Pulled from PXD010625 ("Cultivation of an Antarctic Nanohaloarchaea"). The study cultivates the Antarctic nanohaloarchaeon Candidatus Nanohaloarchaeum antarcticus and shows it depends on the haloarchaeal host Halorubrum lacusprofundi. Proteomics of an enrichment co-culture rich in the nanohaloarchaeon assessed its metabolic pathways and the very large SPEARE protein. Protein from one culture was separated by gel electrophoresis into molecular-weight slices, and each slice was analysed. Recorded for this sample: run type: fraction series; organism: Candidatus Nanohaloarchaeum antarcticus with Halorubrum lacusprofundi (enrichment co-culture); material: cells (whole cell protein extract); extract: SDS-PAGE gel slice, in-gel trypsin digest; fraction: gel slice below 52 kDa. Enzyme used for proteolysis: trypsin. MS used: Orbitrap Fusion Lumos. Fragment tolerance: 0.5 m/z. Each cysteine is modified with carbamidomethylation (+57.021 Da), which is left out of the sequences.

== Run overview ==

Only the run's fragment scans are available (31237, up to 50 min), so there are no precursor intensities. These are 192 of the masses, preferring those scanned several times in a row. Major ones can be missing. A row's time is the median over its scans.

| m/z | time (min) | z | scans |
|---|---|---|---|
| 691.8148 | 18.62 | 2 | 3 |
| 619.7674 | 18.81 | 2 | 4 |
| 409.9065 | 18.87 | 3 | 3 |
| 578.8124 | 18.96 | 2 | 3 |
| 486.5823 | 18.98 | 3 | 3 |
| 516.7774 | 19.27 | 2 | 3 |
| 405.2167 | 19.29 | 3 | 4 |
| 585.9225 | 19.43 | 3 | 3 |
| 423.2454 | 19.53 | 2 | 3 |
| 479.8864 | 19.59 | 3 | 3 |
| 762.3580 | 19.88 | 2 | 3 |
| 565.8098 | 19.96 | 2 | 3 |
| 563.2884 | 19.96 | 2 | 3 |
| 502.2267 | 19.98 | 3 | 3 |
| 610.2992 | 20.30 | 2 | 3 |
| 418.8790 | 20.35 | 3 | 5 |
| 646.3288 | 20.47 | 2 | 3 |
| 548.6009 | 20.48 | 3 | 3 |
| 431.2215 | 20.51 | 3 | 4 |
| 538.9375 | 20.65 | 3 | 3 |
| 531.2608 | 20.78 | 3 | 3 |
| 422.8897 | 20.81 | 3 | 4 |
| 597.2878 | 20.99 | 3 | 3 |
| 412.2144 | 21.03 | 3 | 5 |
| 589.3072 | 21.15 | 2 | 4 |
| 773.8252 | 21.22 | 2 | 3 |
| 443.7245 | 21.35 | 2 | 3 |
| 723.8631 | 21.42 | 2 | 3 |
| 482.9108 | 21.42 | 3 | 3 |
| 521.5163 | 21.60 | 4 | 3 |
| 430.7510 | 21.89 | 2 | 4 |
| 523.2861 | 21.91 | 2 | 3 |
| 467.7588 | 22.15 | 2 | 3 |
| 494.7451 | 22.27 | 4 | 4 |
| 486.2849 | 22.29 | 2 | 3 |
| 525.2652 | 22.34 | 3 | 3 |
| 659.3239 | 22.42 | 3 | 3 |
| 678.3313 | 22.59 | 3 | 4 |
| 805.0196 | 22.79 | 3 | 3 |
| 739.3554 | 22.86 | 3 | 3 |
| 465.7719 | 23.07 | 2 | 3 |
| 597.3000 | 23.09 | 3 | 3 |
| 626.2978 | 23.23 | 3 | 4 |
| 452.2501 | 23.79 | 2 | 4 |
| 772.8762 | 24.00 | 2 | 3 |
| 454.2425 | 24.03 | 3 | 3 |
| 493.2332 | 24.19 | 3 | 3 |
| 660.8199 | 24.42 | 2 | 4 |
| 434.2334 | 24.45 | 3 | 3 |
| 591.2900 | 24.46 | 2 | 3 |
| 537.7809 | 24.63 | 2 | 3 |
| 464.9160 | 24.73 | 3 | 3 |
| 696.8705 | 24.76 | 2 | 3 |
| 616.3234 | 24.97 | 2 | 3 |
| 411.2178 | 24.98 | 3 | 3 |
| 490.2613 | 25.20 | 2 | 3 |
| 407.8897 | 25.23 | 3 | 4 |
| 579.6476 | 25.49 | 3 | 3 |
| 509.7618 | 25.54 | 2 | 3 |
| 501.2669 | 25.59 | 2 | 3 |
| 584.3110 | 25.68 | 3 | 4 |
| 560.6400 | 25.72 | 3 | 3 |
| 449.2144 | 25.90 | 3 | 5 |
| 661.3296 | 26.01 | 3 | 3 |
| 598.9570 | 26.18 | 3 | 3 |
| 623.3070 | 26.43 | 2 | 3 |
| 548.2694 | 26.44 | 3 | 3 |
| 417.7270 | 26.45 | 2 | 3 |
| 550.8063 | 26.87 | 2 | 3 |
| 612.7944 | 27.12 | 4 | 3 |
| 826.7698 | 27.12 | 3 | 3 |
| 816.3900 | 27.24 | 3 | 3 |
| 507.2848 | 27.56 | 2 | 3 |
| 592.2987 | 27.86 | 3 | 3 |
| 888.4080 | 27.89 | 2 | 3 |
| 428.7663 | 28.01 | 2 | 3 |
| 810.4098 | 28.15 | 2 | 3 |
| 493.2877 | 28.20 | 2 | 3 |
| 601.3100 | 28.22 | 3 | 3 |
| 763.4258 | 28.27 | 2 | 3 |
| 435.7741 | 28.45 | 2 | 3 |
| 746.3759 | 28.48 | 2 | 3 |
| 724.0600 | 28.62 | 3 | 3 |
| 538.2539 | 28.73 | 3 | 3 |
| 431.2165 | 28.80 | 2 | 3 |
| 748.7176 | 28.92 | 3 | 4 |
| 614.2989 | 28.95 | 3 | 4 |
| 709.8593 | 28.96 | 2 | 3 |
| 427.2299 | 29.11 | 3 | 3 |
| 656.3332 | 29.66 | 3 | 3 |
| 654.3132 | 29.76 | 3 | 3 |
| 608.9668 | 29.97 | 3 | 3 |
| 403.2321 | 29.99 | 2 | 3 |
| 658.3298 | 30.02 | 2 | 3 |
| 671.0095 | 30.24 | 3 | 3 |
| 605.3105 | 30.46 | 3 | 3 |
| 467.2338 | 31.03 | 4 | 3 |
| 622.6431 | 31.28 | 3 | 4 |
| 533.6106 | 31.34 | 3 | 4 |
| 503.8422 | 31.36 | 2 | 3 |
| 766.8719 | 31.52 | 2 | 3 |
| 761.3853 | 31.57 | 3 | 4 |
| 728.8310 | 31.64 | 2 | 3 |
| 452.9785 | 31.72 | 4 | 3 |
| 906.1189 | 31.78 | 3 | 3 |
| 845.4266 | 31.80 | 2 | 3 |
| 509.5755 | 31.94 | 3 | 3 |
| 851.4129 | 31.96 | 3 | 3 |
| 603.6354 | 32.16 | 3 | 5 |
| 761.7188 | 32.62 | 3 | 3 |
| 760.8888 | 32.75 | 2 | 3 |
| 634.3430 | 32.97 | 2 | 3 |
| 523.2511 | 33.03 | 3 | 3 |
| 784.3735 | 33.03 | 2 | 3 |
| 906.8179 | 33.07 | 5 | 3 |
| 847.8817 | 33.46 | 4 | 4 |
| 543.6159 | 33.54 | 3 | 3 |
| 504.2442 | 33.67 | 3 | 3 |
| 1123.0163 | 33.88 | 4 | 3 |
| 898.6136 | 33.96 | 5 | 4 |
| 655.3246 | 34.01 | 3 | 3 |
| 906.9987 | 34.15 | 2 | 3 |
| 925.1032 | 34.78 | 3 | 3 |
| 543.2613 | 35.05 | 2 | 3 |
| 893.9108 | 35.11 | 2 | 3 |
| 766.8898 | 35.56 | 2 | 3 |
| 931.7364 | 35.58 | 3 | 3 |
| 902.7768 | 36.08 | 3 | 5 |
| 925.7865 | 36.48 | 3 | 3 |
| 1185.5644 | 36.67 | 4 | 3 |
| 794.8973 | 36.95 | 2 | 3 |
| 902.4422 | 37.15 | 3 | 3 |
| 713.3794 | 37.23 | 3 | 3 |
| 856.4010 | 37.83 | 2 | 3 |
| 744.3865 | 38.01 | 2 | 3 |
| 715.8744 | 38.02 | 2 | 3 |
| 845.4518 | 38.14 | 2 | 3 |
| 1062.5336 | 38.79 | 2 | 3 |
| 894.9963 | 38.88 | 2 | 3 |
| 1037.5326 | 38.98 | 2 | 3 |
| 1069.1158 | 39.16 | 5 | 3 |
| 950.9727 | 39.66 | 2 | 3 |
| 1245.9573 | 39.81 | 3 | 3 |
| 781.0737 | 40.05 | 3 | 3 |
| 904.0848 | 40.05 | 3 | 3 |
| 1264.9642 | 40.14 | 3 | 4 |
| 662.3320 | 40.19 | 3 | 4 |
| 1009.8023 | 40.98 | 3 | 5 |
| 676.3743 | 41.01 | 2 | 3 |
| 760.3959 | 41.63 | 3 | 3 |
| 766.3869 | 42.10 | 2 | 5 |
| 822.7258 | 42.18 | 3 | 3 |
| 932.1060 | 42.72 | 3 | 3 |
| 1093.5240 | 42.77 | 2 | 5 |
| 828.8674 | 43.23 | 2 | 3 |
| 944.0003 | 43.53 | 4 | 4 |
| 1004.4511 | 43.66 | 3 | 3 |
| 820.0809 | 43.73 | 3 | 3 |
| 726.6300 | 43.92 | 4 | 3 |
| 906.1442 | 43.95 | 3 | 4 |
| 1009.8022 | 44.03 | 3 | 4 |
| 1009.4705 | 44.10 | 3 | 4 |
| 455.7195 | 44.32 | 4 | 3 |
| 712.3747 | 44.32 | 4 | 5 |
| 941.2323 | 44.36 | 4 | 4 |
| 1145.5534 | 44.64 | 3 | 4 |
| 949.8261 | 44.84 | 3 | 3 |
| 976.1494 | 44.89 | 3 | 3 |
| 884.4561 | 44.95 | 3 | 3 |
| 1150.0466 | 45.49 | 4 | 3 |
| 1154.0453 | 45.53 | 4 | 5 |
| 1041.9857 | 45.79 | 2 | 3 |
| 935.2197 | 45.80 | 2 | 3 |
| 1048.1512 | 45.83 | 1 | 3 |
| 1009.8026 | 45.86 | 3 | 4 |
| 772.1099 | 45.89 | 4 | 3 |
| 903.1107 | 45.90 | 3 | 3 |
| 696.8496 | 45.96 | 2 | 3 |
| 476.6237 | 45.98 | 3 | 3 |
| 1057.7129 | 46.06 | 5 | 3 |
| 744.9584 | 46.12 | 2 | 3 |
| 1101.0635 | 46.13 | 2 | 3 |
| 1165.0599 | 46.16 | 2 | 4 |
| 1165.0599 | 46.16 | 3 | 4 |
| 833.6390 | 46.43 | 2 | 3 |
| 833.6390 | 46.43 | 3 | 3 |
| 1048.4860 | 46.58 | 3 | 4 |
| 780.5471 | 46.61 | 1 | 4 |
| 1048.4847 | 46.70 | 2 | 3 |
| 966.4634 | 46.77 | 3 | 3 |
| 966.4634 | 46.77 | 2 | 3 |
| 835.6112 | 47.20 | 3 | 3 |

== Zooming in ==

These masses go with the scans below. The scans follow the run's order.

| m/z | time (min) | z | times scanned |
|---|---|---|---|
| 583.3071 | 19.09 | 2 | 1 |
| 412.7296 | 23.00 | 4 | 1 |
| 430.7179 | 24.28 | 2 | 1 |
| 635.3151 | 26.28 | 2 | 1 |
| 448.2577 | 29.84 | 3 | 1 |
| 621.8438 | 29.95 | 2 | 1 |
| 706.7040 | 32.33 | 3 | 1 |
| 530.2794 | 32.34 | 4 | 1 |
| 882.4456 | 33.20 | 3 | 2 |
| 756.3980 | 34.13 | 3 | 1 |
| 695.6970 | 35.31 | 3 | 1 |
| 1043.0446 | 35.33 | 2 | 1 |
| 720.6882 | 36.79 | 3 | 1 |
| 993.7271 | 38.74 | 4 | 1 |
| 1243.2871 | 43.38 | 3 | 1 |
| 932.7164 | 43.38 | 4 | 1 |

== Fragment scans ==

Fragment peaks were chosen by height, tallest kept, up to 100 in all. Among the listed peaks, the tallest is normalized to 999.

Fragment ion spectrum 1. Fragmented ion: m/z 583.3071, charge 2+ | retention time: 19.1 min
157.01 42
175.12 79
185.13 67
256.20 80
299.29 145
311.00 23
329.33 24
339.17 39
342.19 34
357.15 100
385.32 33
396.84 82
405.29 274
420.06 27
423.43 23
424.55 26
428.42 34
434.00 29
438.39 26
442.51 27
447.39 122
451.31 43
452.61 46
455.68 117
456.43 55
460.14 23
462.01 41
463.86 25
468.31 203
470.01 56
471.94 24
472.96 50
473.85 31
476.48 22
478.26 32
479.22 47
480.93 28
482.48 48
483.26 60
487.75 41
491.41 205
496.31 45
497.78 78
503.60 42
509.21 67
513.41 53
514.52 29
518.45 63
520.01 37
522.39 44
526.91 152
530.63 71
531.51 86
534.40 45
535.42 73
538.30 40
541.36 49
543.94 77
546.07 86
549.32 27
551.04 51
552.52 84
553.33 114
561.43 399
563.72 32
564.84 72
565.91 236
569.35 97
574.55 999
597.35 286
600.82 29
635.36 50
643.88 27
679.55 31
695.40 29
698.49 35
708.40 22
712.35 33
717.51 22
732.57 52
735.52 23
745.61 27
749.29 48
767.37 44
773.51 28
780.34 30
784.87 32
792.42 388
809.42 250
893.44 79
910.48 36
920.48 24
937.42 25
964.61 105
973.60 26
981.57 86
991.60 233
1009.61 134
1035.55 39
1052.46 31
Likeliest peptide: LAATPDEHRR
Confidence in the match: 99%
Identified fragments:
m/z 175.12: y1
m/z 185.13: b2
m/z 256.20: b3
m/z 329.33: a4
m/z 339.17: b4-H2O
m/z 357.15: b4
m/z 405.29: y6 2+
m/z 451.31: y3-NH3
m/z 455.68: y7 2+
m/z 468.31: y3
m/z 491.41: y8 2+
m/z 526.91: y9 2+
m/z 569.35: b6
m/z 574.55: precursor-H2O 2+
m/z 597.35: y4
m/z 695.40: y5-NH3
m/z 712.35: y5
m/z 792.42: y6-NH3
m/z 809.42: y6
m/z 893.44: y7-NH3
m/z 910.48: y7
m/z 973.60: b9-H2O
m/z 981.57: y8
m/z 991.60: b9
m/z 1035.55: y9-NH3
m/z 1052.46: y9

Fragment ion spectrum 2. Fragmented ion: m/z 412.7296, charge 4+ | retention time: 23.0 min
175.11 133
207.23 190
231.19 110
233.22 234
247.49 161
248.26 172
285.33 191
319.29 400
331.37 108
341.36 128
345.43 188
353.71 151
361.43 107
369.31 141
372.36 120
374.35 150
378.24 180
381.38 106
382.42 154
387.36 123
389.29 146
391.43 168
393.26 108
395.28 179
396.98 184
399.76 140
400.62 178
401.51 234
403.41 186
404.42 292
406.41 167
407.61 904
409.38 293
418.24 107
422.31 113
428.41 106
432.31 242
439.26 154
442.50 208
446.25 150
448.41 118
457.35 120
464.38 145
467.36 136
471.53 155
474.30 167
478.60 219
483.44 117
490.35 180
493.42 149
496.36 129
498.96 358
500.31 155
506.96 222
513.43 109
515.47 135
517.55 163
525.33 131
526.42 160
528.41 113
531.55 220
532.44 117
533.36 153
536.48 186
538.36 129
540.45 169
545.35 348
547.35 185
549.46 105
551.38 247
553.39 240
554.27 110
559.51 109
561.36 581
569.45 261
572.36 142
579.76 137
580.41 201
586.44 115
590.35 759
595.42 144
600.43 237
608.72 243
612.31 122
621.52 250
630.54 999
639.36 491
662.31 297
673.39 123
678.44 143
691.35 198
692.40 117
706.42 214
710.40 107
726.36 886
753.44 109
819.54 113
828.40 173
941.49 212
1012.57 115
Likeliest peptide: KFLTSDHLHHIATK
Confidence in the match: 99%
Identified fragments:
m/z 248.26: y2 or a2
m/z 319.29: y3
m/z 389.29: b3
m/z 432.31: y4
m/z 490.35: b4
m/z 536.48: y9 2+
m/z 540.45: b9 2+
m/z 569.45: y5
m/z 630.54: y11 2+
m/z 706.42: y6
m/z 819.54: y7

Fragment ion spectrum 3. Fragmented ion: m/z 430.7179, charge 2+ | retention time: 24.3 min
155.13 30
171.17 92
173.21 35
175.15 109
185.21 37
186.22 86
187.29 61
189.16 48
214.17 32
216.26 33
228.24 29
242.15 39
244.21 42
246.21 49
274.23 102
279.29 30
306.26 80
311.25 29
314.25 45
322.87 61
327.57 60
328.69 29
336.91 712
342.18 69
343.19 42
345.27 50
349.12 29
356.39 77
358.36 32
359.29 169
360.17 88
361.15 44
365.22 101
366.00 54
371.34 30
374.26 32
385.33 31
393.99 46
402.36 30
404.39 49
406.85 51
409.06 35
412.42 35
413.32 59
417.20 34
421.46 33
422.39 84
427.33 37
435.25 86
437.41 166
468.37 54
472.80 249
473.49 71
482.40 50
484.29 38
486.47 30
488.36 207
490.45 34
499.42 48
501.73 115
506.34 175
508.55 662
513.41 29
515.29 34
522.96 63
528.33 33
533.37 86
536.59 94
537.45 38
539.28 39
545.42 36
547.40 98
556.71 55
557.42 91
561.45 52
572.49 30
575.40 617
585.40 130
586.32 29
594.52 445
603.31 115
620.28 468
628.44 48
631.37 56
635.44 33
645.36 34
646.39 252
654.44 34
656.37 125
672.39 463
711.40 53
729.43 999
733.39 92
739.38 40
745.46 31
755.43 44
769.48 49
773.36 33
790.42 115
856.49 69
Likeliest peptide: MGPSEIAR
Confidence in the match: 98%
Identified fragments:
m/z 171.17: b2-H2O
m/z 175.15: y1
m/z 189.16: b2
m/z 246.21: y2
m/z 336.91: y6 2+
m/z 359.29: y3
m/z 365.22: y7 2+
m/z 484.29: b5-H2O
m/z 488.36: y4
m/z 557.42: y5-H2O
m/z 575.40: y5
m/z 654.44: y6-H2O
m/z 672.39: y6
m/z 711.40: y7-H2O
m/z 729.43: y7

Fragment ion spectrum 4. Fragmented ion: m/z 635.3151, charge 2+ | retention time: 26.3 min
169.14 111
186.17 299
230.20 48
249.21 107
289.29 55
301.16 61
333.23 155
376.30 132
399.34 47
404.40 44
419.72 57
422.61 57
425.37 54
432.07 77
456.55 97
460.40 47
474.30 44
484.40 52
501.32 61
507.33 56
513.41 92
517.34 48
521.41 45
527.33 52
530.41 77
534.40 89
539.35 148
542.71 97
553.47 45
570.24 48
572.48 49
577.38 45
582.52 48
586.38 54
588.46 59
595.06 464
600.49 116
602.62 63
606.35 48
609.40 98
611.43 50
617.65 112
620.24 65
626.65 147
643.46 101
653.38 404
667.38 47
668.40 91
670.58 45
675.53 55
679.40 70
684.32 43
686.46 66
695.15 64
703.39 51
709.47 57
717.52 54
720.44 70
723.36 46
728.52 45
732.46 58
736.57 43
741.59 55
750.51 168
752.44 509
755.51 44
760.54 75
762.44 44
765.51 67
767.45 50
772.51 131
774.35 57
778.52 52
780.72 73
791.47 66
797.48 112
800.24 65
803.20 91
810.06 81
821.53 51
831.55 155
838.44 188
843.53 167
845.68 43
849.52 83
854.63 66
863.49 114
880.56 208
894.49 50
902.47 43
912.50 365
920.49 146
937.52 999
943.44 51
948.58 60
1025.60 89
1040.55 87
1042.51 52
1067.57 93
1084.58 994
Likeliest peptide: GQFGQVNYSAAK
Confidence in the match: 99%
Identified fragments:
m/z 169.14: b2-NH3
m/z 186.17: b2
m/z 289.29: y3
m/z 333.23: b3
m/z 376.30: y4
m/z 501.32: b5-NH3
m/z 521.41: y5-H2O
m/z 539.35: y5
m/z 626.65: precursor-H2O 2+
m/z 653.38: y6
m/z 703.39: a7
m/z 752.44: y7
m/z 863.49: y8-NH3
m/z 880.56: y8
m/z 894.49: b8
m/z 920.49: y9-NH3
m/z 937.52: y9
m/z 1067.57: y10-NH3
m/z 1084.58: y10

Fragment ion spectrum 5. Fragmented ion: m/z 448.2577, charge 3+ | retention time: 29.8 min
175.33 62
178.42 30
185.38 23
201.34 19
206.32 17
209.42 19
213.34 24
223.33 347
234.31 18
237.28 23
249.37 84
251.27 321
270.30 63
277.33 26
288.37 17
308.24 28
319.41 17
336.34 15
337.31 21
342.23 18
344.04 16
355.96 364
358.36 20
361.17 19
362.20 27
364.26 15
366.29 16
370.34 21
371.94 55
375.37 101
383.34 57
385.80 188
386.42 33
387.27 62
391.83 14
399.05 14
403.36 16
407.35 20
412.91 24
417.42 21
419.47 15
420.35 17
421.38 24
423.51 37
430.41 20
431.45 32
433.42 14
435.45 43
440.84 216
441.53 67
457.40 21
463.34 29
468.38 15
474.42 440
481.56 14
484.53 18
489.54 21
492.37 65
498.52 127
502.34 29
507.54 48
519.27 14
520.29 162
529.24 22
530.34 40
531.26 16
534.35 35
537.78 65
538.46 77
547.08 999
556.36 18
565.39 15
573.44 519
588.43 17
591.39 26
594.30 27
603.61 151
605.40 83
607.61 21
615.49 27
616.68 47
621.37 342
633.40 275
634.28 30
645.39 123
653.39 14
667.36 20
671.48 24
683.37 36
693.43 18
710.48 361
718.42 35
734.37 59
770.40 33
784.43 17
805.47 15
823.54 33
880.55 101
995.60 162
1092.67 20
Likeliest peptide: HLPDGLHVVSLR
Confidence in the match: 99%
Identified fragments:
m/z 223.33: a2 or b4-H2O 2+
m/z 251.27: b2
m/z 270.30: y2-H2O
m/z 355.96: y6 2+
m/z 375.37: y3
m/z 385.80: b7 2+
m/z 440.84: y8 2+
m/z 463.34: b4
m/z 474.42: y4
m/z 498.52: y9 2+
m/z 502.34: b5-H2O
m/z 520.29: b5
m/z 547.08: y10 2+
m/z 573.44: y5
m/z 603.61: y11 2+
m/z 605.40: a6
m/z 633.40: b6
m/z 634.28: b6 M+1
m/z 710.48: y6
m/z 770.40: b7
m/z 823.54: y7
m/z 880.55: y8
m/z 995.60: y9

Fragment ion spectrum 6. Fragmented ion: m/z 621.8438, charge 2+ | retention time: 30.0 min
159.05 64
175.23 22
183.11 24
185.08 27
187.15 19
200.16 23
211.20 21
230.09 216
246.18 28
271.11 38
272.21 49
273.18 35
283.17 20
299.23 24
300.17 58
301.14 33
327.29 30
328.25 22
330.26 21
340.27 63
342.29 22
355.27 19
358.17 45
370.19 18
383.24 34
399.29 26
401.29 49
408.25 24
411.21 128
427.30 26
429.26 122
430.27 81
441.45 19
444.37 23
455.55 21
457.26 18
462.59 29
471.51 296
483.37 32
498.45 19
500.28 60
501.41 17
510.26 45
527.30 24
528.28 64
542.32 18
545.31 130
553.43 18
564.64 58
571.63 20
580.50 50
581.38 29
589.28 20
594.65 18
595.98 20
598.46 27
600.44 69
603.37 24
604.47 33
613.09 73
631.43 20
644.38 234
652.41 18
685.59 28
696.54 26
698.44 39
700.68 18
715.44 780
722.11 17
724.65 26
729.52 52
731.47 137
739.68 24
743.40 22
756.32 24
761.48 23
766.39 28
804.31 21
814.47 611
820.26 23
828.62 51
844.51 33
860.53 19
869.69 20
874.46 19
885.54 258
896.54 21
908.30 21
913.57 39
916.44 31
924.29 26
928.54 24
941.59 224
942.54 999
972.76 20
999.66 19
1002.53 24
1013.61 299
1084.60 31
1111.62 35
Likeliest peptide: TGAAGAVAVDALAR
Confidence in the match: 99%
Identified fragments:
m/z 159.05: b2
m/z 175.23: y1
m/z 230.09: b3
m/z 246.18: y2
m/z 283.17: b4-H2O
m/z 330.26: a5
m/z 358.17: b5
m/z 401.29: a6
m/z 411.21: b6-H2O
m/z 429.26: b6
m/z 430.27: y4
m/z 500.28: a7
m/z 510.26: b7-H2O
m/z 527.30: y5-H2O
m/z 545.31: y5
m/z 644.38: y6
m/z 715.44: y7
m/z 814.47: y8
m/z 885.54: y9
m/z 942.54: y10
m/z 1013.61: y11
m/z 1084.60: y12

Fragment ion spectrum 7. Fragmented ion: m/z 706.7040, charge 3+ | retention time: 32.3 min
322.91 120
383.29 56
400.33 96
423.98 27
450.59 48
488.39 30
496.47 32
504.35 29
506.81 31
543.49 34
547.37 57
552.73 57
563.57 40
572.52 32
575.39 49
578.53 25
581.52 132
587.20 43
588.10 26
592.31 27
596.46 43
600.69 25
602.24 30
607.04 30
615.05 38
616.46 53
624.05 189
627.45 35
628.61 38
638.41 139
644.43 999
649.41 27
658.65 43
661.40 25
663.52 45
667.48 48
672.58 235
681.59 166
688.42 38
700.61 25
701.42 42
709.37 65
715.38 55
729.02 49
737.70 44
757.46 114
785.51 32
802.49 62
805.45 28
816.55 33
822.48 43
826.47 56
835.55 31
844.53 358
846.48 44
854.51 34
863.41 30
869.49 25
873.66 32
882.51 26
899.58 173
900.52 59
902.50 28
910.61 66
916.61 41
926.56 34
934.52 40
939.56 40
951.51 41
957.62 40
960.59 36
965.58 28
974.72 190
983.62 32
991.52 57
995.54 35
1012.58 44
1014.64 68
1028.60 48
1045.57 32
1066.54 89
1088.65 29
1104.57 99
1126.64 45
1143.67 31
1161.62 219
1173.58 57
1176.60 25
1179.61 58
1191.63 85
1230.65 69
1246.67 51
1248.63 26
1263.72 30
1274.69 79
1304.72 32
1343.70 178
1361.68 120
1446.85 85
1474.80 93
Likeliest peptide: AVKERFDEEGISIPFPQR
Confidence in the match: 99%
Identified fragments:
m/z 322.91: y5 2+
m/z 383.29: y3-NH3
m/z 400.33: y3
m/z 547.37: y4
m/z 581.52: b10 2+
m/z 644.43: y5
m/z 672.58: b12-H2O 2+
m/z 681.59: b12 2+
m/z 757.46: y6
m/z 826.47: y7-H2O
m/z 844.53: y7
m/z 846.48: b7
m/z 899.58: b16-H2O 2+
m/z 910.61: y15 2+
m/z 939.56: y8-H2O
m/z 957.62: y8
m/z 974.72: y16 2+
m/z 1014.64: y9
m/z 1104.57: b9
m/z 1143.67: y10
m/z 1161.62: b10
m/z 1274.69: b11
m/z 1343.70: b12-H2O
m/z 1361.68: b12
m/z 1446.85: a13
m/z 1474.80: b13

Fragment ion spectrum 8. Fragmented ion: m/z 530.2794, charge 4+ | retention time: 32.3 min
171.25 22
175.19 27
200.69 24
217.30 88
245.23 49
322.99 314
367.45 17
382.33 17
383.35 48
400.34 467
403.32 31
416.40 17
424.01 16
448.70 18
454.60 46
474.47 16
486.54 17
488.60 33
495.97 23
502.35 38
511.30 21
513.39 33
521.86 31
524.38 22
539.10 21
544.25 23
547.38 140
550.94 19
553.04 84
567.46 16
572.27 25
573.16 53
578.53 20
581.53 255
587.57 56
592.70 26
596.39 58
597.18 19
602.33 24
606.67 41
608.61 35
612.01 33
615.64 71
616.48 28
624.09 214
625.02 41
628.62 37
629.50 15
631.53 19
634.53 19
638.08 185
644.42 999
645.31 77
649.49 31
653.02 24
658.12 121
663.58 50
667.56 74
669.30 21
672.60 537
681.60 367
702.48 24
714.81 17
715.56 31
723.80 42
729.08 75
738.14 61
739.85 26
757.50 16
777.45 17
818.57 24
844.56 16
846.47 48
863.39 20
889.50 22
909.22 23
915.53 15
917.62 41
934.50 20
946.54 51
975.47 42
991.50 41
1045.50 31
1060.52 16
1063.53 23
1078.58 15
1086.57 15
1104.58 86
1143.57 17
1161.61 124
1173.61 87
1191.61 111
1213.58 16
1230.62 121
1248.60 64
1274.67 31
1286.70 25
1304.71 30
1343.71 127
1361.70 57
The same neutral mass as scan 7, in a different charge state and at about the same time. Recurring here: scan 7's b10 2+, b11, b12, b12 2+, y3, y4, y5 and y5 2+.
Likeliest peptide: AVKERFDEEGISIPFPQR
Confidence in the match: 99%
Identified fragments:
m/z 171.25: b2
m/z 175.19: y1
m/z 200.69: y3 2+
m/z 322.99: y5 2+
m/z 400.34: y3
m/z 547.38: y4
m/z 553.04: b9 2+
m/z 581.53: b10 2+
m/z 638.08: b11 2+
m/z 644.42: y5
m/z 645.31: y5 M+1
m/z 672.60: b12-H2O 2+
m/z 681.60: b12 2+
m/z 738.14: b13 2+
m/z 846.47: b7
m/z 975.47: b8
m/z 1104.58: b9
m/z 1161.61: b10
m/z 1274.67: b11
m/z 1343.71: b12-H2O
m/z 1361.70: b12

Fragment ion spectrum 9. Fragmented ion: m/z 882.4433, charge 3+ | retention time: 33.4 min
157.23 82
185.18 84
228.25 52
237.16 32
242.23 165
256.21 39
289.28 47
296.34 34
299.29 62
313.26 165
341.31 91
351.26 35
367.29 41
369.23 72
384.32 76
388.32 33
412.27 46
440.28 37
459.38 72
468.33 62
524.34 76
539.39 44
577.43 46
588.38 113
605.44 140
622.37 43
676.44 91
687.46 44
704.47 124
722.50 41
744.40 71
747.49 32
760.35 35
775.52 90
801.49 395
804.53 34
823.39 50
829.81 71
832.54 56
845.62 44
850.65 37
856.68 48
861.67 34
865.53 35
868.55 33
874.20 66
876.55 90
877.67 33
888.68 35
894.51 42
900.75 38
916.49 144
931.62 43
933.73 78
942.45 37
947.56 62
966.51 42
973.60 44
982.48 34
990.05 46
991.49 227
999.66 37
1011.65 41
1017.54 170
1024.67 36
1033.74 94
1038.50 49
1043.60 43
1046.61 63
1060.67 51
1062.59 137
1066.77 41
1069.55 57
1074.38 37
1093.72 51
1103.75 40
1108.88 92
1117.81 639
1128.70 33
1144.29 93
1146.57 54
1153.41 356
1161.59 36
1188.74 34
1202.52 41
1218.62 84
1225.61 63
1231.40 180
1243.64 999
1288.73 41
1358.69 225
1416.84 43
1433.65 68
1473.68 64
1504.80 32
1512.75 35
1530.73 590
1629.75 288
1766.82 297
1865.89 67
Likeliest peptide: ALGVAPASLVHVGDDPETDGGVEAVGGR
Confidence in the match: 99%
Identified fragments:
m/z 157.23: a2
m/z 185.18: b2
m/z 242.23: b3
m/z 289.28: y3
m/z 313.26: a4
m/z 341.31: b4
m/z 384.32: a5
m/z 388.32: y4
m/z 412.27: b5
m/z 459.38: y5
m/z 588.38: y6
m/z 687.46: y7
m/z 744.40: y8
m/z 801.49: y9
m/z 861.67: b10-H2O
m/z 865.53: b18 2+
m/z 876.55: precursor-H2O 3+
m/z 916.49: y10
m/z 933.73: y19 2+
m/z 990.05: y20 2+
m/z 1017.54: y11
m/z 1033.74: y21 2+
m/z 1117.81: y23 2+
m/z 1144.29: y24-H2O 2+
m/z 1146.57: y12
m/z 1153.41: y24 2+
m/z 1225.61: y13-H2O
m/z 1231.40: y26 2+
m/z 1243.64: y13
m/z 1358.69: y14
m/z 1473.68: y15
m/z 1512.75: y16-H2O
m/z 1530.73: y16
m/z 1629.75: y17
m/z 1766.82: y18
m/z 1865.89: y19

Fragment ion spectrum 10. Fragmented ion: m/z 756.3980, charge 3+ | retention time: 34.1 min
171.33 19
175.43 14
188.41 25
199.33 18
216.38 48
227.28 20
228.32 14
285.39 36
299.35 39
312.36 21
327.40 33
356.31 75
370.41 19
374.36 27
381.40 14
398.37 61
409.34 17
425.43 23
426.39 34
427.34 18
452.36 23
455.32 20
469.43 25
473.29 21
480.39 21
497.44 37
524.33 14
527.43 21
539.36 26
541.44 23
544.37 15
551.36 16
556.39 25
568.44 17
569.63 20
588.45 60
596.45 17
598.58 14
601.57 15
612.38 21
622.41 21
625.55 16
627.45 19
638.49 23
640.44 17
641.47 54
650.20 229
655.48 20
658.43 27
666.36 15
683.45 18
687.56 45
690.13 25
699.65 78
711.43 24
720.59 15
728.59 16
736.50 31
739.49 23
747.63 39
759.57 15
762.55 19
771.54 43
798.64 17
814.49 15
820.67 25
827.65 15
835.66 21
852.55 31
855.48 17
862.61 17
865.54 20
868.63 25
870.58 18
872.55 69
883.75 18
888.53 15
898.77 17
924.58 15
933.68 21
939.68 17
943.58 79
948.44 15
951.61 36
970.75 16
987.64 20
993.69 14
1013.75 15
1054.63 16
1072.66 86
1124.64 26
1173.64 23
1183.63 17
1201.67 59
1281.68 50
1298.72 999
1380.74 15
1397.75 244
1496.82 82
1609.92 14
Likeliest peptide: NTSAVANLVVPEEANAVYLHR
Confidence in the match: 99%
Identified fragments:
m/z 312.36: y2
m/z 356.31: b4-H2O
m/z 374.36: b4
m/z 425.43: y3
m/z 455.32: b5-H2O
m/z 473.29: b5
m/z 588.45: y4
m/z 650.20: y11 2+
m/z 658.43: b7
m/z 687.56: y5
m/z 699.65: y12 2+
m/z 771.54: b8
m/z 852.55: b9-H2O
m/z 872.55: y7
m/z 943.58: y8
m/z 951.61: b10-H2O
m/z 1072.66: y9
m/z 1201.67: y10
m/z 1281.68: y11-NH3
m/z 1298.72: y11
m/z 1397.75: y12
m/z 1496.82: y13
m/z 1609.92: y14

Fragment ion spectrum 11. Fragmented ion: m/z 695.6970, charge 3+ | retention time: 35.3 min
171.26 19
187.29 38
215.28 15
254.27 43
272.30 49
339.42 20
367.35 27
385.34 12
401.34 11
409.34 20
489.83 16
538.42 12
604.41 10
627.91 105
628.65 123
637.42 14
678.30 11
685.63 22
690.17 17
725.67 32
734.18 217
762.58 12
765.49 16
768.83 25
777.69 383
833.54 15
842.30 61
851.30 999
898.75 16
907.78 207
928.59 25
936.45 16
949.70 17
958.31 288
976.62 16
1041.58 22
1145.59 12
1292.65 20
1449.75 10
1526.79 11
Likeliest peptide: GITIFSPDGRLYQVEYAR
Confidence in the match: 99%
Identified fragments:
m/z 171.26: b2
m/z 254.27: b3-H2O
m/z 272.30: b3
m/z 367.35: b4-H2O
m/z 385.34: b4
m/z 409.34: y3
m/z 627.91: y10 2+
m/z 637.42: y5
m/z 685.63: y11 2+
m/z 734.18: y12 2+
m/z 765.49: y6
m/z 777.69: y13 2+
m/z 851.30: y14 2+
m/z 907.78: y15 2+
m/z 928.59: y7
m/z 958.31: y16 2+
m/z 1041.58: y8

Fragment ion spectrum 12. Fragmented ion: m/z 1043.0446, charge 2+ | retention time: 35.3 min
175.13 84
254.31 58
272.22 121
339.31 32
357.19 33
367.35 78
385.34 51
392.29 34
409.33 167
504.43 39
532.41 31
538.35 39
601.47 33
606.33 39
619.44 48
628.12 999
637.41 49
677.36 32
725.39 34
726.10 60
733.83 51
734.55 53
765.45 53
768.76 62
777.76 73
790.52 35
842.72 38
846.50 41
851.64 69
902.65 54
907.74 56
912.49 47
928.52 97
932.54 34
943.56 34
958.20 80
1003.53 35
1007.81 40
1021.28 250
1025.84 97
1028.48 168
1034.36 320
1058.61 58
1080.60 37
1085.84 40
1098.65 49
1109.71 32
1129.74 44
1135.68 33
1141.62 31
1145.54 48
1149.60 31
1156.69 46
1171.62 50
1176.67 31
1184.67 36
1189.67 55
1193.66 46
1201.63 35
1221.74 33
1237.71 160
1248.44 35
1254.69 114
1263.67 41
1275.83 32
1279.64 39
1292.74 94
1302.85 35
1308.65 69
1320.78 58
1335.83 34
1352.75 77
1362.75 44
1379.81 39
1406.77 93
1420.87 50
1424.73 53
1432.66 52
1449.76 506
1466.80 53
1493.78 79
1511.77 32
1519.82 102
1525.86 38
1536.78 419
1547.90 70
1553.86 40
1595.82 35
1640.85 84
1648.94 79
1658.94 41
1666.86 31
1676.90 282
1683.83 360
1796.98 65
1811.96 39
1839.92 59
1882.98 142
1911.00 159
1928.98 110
The same neutral mass as scan 11, in a different charge state and at about the same time. The peaks in common include scan 11's b3, b4, y3, y5, y6, y7, y10 2+ and y16 2+.
Likeliest peptide: GITIFSPDGRLYQVEYAR
Confidence in the match: 99%
Identified fragments:
m/z 175.13: y1
m/z 254.31: b3-H2O
m/z 272.22: b3
m/z 357.19: a4
m/z 367.35: b4-H2O
m/z 385.34: b4
m/z 392.29: y3-NH3
m/z 409.33: y3
m/z 504.43: a5
m/z 532.41: b5
m/z 538.35: y4
m/z 601.47: b6-H2O
m/z 628.12: y10 2+
m/z 637.41: y5
m/z 765.45: y6
m/z 928.52: y7
m/z 958.20: y16 2+
m/z 1034.36: precursor-H2O 2+
m/z 1237.71: y10-NH3
m/z 1254.69: y10
m/z 1292.74: a12
m/z 1302.85: b12-H2O
m/z 1320.78: b12
m/z 1352.75: y11-NH3
m/z 1449.76: y12-NH3
m/z 1466.80: y12
m/z 1519.82: a14
m/z 1536.78: y13-NH3
m/z 1547.90: b14
m/z 1553.86: y13
m/z 1648.94: a15
m/z 1658.94: b15-H2O
m/z 1676.90: b15
m/z 1683.83: y14-NH3
m/z 1796.98: y15-NH3
m/z 1811.96: a16
m/z 1839.92: b16
m/z 1882.98: a17
m/z 1911.00: b17

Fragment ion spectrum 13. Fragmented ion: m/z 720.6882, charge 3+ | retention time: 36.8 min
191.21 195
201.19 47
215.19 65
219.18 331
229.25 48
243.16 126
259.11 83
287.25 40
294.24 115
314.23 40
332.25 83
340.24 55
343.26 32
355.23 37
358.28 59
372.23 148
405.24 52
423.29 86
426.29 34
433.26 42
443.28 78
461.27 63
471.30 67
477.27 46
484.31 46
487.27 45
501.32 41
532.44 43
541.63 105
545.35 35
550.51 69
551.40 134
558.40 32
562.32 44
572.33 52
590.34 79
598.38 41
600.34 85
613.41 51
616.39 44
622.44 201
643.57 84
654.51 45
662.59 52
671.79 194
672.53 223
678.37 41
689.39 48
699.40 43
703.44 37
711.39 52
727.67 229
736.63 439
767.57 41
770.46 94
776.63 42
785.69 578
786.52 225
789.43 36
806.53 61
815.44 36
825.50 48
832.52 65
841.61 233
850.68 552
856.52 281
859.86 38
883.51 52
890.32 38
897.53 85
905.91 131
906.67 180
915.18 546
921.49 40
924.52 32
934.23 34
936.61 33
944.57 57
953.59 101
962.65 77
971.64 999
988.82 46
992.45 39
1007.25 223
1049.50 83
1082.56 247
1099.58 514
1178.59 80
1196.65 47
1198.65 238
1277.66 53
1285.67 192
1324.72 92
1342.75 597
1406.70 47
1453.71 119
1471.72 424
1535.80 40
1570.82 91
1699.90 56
Likeliest peptide: FALEEVEGSVQDAYAKEFK
Confidence in the match: 99%
Identified fragments:
m/z 191.21: a2
m/z 201.19: b2-H2O
m/z 219.18: b2
m/z 294.24: y2
m/z 314.23: b3-H2O
m/z 332.25: b3
m/z 405.24: y3-H2O
m/z 423.29: y3
m/z 443.28: b4-H2O
m/z 461.27: b4
m/z 550.51: y9 2+
m/z 551.40: y4
m/z 562.32: a5
m/z 572.33: b5-H2O
m/z 590.34: b5
m/z 622.44: y5
m/z 643.57: y11 2+
m/z 671.79: y12 2+ or y18 3+
m/z 689.39: b6
m/z 736.63: y13 2+
m/z 785.69: y14 2+ or y6
m/z 841.61: y15-H2O 2+
m/z 850.68: y15 2+
m/z 856.52: y7
m/z 905.91: y16-H2O 2+
m/z 915.18: y16 2+
m/z 934.23: b17 2+
m/z 944.57: b9-H2O
m/z 953.59: y8-H2O
m/z 971.64: y8 or y17 2+
m/z 1007.25: y18 2+
m/z 1082.56: y9-NH3
m/z 1099.58: y9
m/z 1198.65: y10
m/z 1285.67: y11
m/z 1324.72: y12-H2O
m/z 1342.75: y12
m/z 1471.72: y13
m/z 1570.82: y14
m/z 1699.90: y15

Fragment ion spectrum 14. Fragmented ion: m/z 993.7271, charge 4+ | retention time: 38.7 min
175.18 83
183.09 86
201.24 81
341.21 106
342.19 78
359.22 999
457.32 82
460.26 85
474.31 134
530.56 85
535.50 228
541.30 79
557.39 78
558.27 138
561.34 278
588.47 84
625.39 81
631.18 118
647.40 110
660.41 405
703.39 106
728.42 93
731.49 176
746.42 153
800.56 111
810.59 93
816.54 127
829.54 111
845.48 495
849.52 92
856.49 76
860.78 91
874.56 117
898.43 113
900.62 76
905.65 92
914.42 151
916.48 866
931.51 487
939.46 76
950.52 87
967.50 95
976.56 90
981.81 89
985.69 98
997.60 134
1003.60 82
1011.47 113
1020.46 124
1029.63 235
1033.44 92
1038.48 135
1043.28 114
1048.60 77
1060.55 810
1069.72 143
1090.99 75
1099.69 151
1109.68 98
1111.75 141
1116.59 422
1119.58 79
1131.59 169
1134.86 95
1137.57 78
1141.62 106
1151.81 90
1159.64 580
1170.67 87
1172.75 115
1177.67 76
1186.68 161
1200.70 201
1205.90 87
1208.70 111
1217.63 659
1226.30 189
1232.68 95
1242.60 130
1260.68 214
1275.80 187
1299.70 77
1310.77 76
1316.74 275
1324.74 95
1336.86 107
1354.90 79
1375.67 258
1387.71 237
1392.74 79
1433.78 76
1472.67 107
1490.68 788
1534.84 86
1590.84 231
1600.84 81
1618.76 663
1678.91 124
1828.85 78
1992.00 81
Likeliest peptide: GQVFRDLDEVTDDQPLYSNTSGFAVTSIANAVSDPSR
Confidence in the match: 99%
Identified fragments:
m/z 175.18: y1
m/z 341.21: y3-H2O
m/z 359.22: y3
m/z 474.31: y4
m/z 561.34: y5
m/z 588.47: b5
m/z 660.41: y6
m/z 703.39: b6
m/z 731.49: y7
m/z 816.54: b7
m/z 845.48: y8
m/z 898.43: y9-H2O
m/z 916.48: y9
m/z 931.51: b8
m/z 1011.47: y10-H2O
m/z 1029.63: y10
m/z 1060.55: b9
m/z 1116.59: y11
m/z 1131.59: a10
m/z 1141.62: b10-H2O
m/z 1159.64: b10
m/z 1177.67: y23 2+
m/z 1217.63: y12
m/z 1232.68: a11 or y24-H2O 2+
m/z 1242.60: b11-H2O
m/z 1260.68: b11
m/z 1316.74: y13
m/z 1375.67: b12
m/z 1387.71: y14
m/z 1472.67: b13-H2O or b27 2+
m/z 1490.68: b13
m/z 1534.84: y15
m/z 1600.84: b14-H2O
m/z 1618.76: b14
m/z 1678.91: y17
m/z 1828.85: b16
m/z 1992.00: b17

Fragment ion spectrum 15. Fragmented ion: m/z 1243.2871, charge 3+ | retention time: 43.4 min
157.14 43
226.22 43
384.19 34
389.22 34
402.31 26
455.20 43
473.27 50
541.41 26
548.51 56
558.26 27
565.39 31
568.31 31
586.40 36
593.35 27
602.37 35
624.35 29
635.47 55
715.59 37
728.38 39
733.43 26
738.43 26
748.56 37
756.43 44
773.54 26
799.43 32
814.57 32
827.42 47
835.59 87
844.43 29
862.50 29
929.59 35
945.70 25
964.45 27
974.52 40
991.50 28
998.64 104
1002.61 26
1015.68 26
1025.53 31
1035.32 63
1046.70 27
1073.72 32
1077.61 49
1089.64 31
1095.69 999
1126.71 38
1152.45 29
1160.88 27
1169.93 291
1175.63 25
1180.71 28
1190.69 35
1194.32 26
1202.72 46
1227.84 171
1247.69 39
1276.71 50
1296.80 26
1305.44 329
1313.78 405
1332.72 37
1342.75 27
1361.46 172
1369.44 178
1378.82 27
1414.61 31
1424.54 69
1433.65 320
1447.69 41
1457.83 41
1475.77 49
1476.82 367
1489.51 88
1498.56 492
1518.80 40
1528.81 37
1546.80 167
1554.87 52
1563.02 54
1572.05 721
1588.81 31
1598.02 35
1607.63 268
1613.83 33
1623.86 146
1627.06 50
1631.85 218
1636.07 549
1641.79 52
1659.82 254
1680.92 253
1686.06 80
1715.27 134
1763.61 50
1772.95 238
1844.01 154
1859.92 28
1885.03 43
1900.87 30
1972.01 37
Likeliest peptide: AIDGTGAFEEQGVDRIPQYGFYAFPYSIYIIAR
Confidence in the match: 99%
Identified fragments:
m/z 548.51: y9 2+
m/z 568.31: b7-H2O
m/z 586.40: b7
m/z 635.47: y5
m/z 733.43: b8
m/z 748.56: y6
m/z 835.59: y7
m/z 844.43: b9-H2O
m/z 862.50: b9
m/z 991.50: b10
m/z 998.64: y8
m/z 1035.32: y17 2+
m/z 1077.61: y9-H2O
m/z 1095.69: y9
m/z 1126.71: b21 2+
m/z 1169.93: y19 2+
m/z 1247.69: a13
m/z 1276.71: y21 2+
m/z 1305.44: y22 2+
m/z 1313.78: y11
m/z 1369.44: y23 2+
m/z 1433.65: y24 2+
m/z 1476.82: y12
m/z 1489.51: y25-H2O 2+
m/z 1498.56: y25 2+
m/z 1518.80: a15
m/z 1528.81: b15-H2O
m/z 1546.80: b15
m/z 1572.05: y26 2+
m/z 1607.63: y27 2+
m/z 1623.86: y13
m/z 1631.85: a16
m/z 1636.07: y28 2+
m/z 1659.82: b16
m/z 1680.92: y14
m/z 1715.27: y30 2+
m/z 1844.01: y15
m/z 1885.03: b18
m/z 1972.01: y16

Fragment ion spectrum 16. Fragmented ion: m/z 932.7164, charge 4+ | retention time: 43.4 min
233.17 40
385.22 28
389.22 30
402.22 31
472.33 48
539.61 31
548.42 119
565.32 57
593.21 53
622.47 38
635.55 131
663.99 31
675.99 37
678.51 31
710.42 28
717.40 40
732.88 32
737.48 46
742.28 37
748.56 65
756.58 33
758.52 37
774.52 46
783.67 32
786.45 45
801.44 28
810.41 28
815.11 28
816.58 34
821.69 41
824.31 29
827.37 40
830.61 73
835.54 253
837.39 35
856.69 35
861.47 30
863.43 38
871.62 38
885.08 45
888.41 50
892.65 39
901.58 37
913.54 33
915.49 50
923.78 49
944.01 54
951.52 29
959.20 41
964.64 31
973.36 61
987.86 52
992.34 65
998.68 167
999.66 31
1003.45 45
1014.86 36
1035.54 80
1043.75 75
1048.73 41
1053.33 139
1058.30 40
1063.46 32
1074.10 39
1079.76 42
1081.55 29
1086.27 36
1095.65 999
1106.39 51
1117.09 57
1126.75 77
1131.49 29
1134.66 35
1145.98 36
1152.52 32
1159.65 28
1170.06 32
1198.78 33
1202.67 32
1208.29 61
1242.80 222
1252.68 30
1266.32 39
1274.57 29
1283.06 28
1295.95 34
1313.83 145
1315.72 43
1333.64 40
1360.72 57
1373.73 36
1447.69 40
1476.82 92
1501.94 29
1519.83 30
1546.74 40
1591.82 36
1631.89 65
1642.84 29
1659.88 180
The same neutral mass as scan 15, at another charge and at about the same time. Recurring here: that scan's y5, y6, y7, y8, y9, y9 2+, y11 and y12.
Likeliest peptide: AIDGTGAFEEQGVDRIPQYGFYAFPYSIYIIAR
Confidence in the match: 90%
Identified fragments:
m/z 472.33: y4
m/z 548.42: y9 2+
m/z 635.55: y5
m/z 748.56: y6
m/z 830.61: b16 2+
m/z 835.54: y7
m/z 998.68: y8
m/z 999.66: y8 M+1
m/z 1053.33: b20 2+
m/z 1095.65: y9
m/z 1126.75: b21 2+
m/z 1208.29: b22 2+
m/z 1242.80: y10
m/z 1313.83: y11
m/z 1476.82: y12
m/z 1546.74: b15
m/z 1659.88: b16

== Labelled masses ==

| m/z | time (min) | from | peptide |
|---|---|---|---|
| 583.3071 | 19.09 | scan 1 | LAATPDEHRR |
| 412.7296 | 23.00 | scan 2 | KFLTSDHLHHIATK |
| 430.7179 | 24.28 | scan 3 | MGPSEIAR |
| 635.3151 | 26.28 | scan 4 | GQFGQVNYSAAK |
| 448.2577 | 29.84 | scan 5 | HLPDGLHVVSLR |
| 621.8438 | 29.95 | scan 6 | TGAAGAVAVDALAR |
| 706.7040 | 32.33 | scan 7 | AVKERFDEEGISIPFPQR |
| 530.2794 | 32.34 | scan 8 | AVKERFDEEGISIPFPQR |
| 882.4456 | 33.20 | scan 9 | ALGVAPASLVHVGDDPETDGGVEAVGGR |
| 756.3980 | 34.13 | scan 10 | NTSAVANLVVPEEANAVYLHR |
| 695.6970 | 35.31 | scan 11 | GITIFSPDGRLYQVEYAR |
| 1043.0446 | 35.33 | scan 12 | GITIFSPDGRLYQVEYAR |
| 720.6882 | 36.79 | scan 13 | FALEEVEGSVQDAYAKEFK |
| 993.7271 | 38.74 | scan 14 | GQVFRDLDEVTDDQPLYSNTSGFAVTSIANAVSDPSR |
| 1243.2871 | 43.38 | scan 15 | AIDGTGAFEEQGVDRIPQYGFYAFPYSIYIIAR |
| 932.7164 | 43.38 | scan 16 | AIDGTGAFEEQGVDRIPQYGFYAFPYSIYIIAR |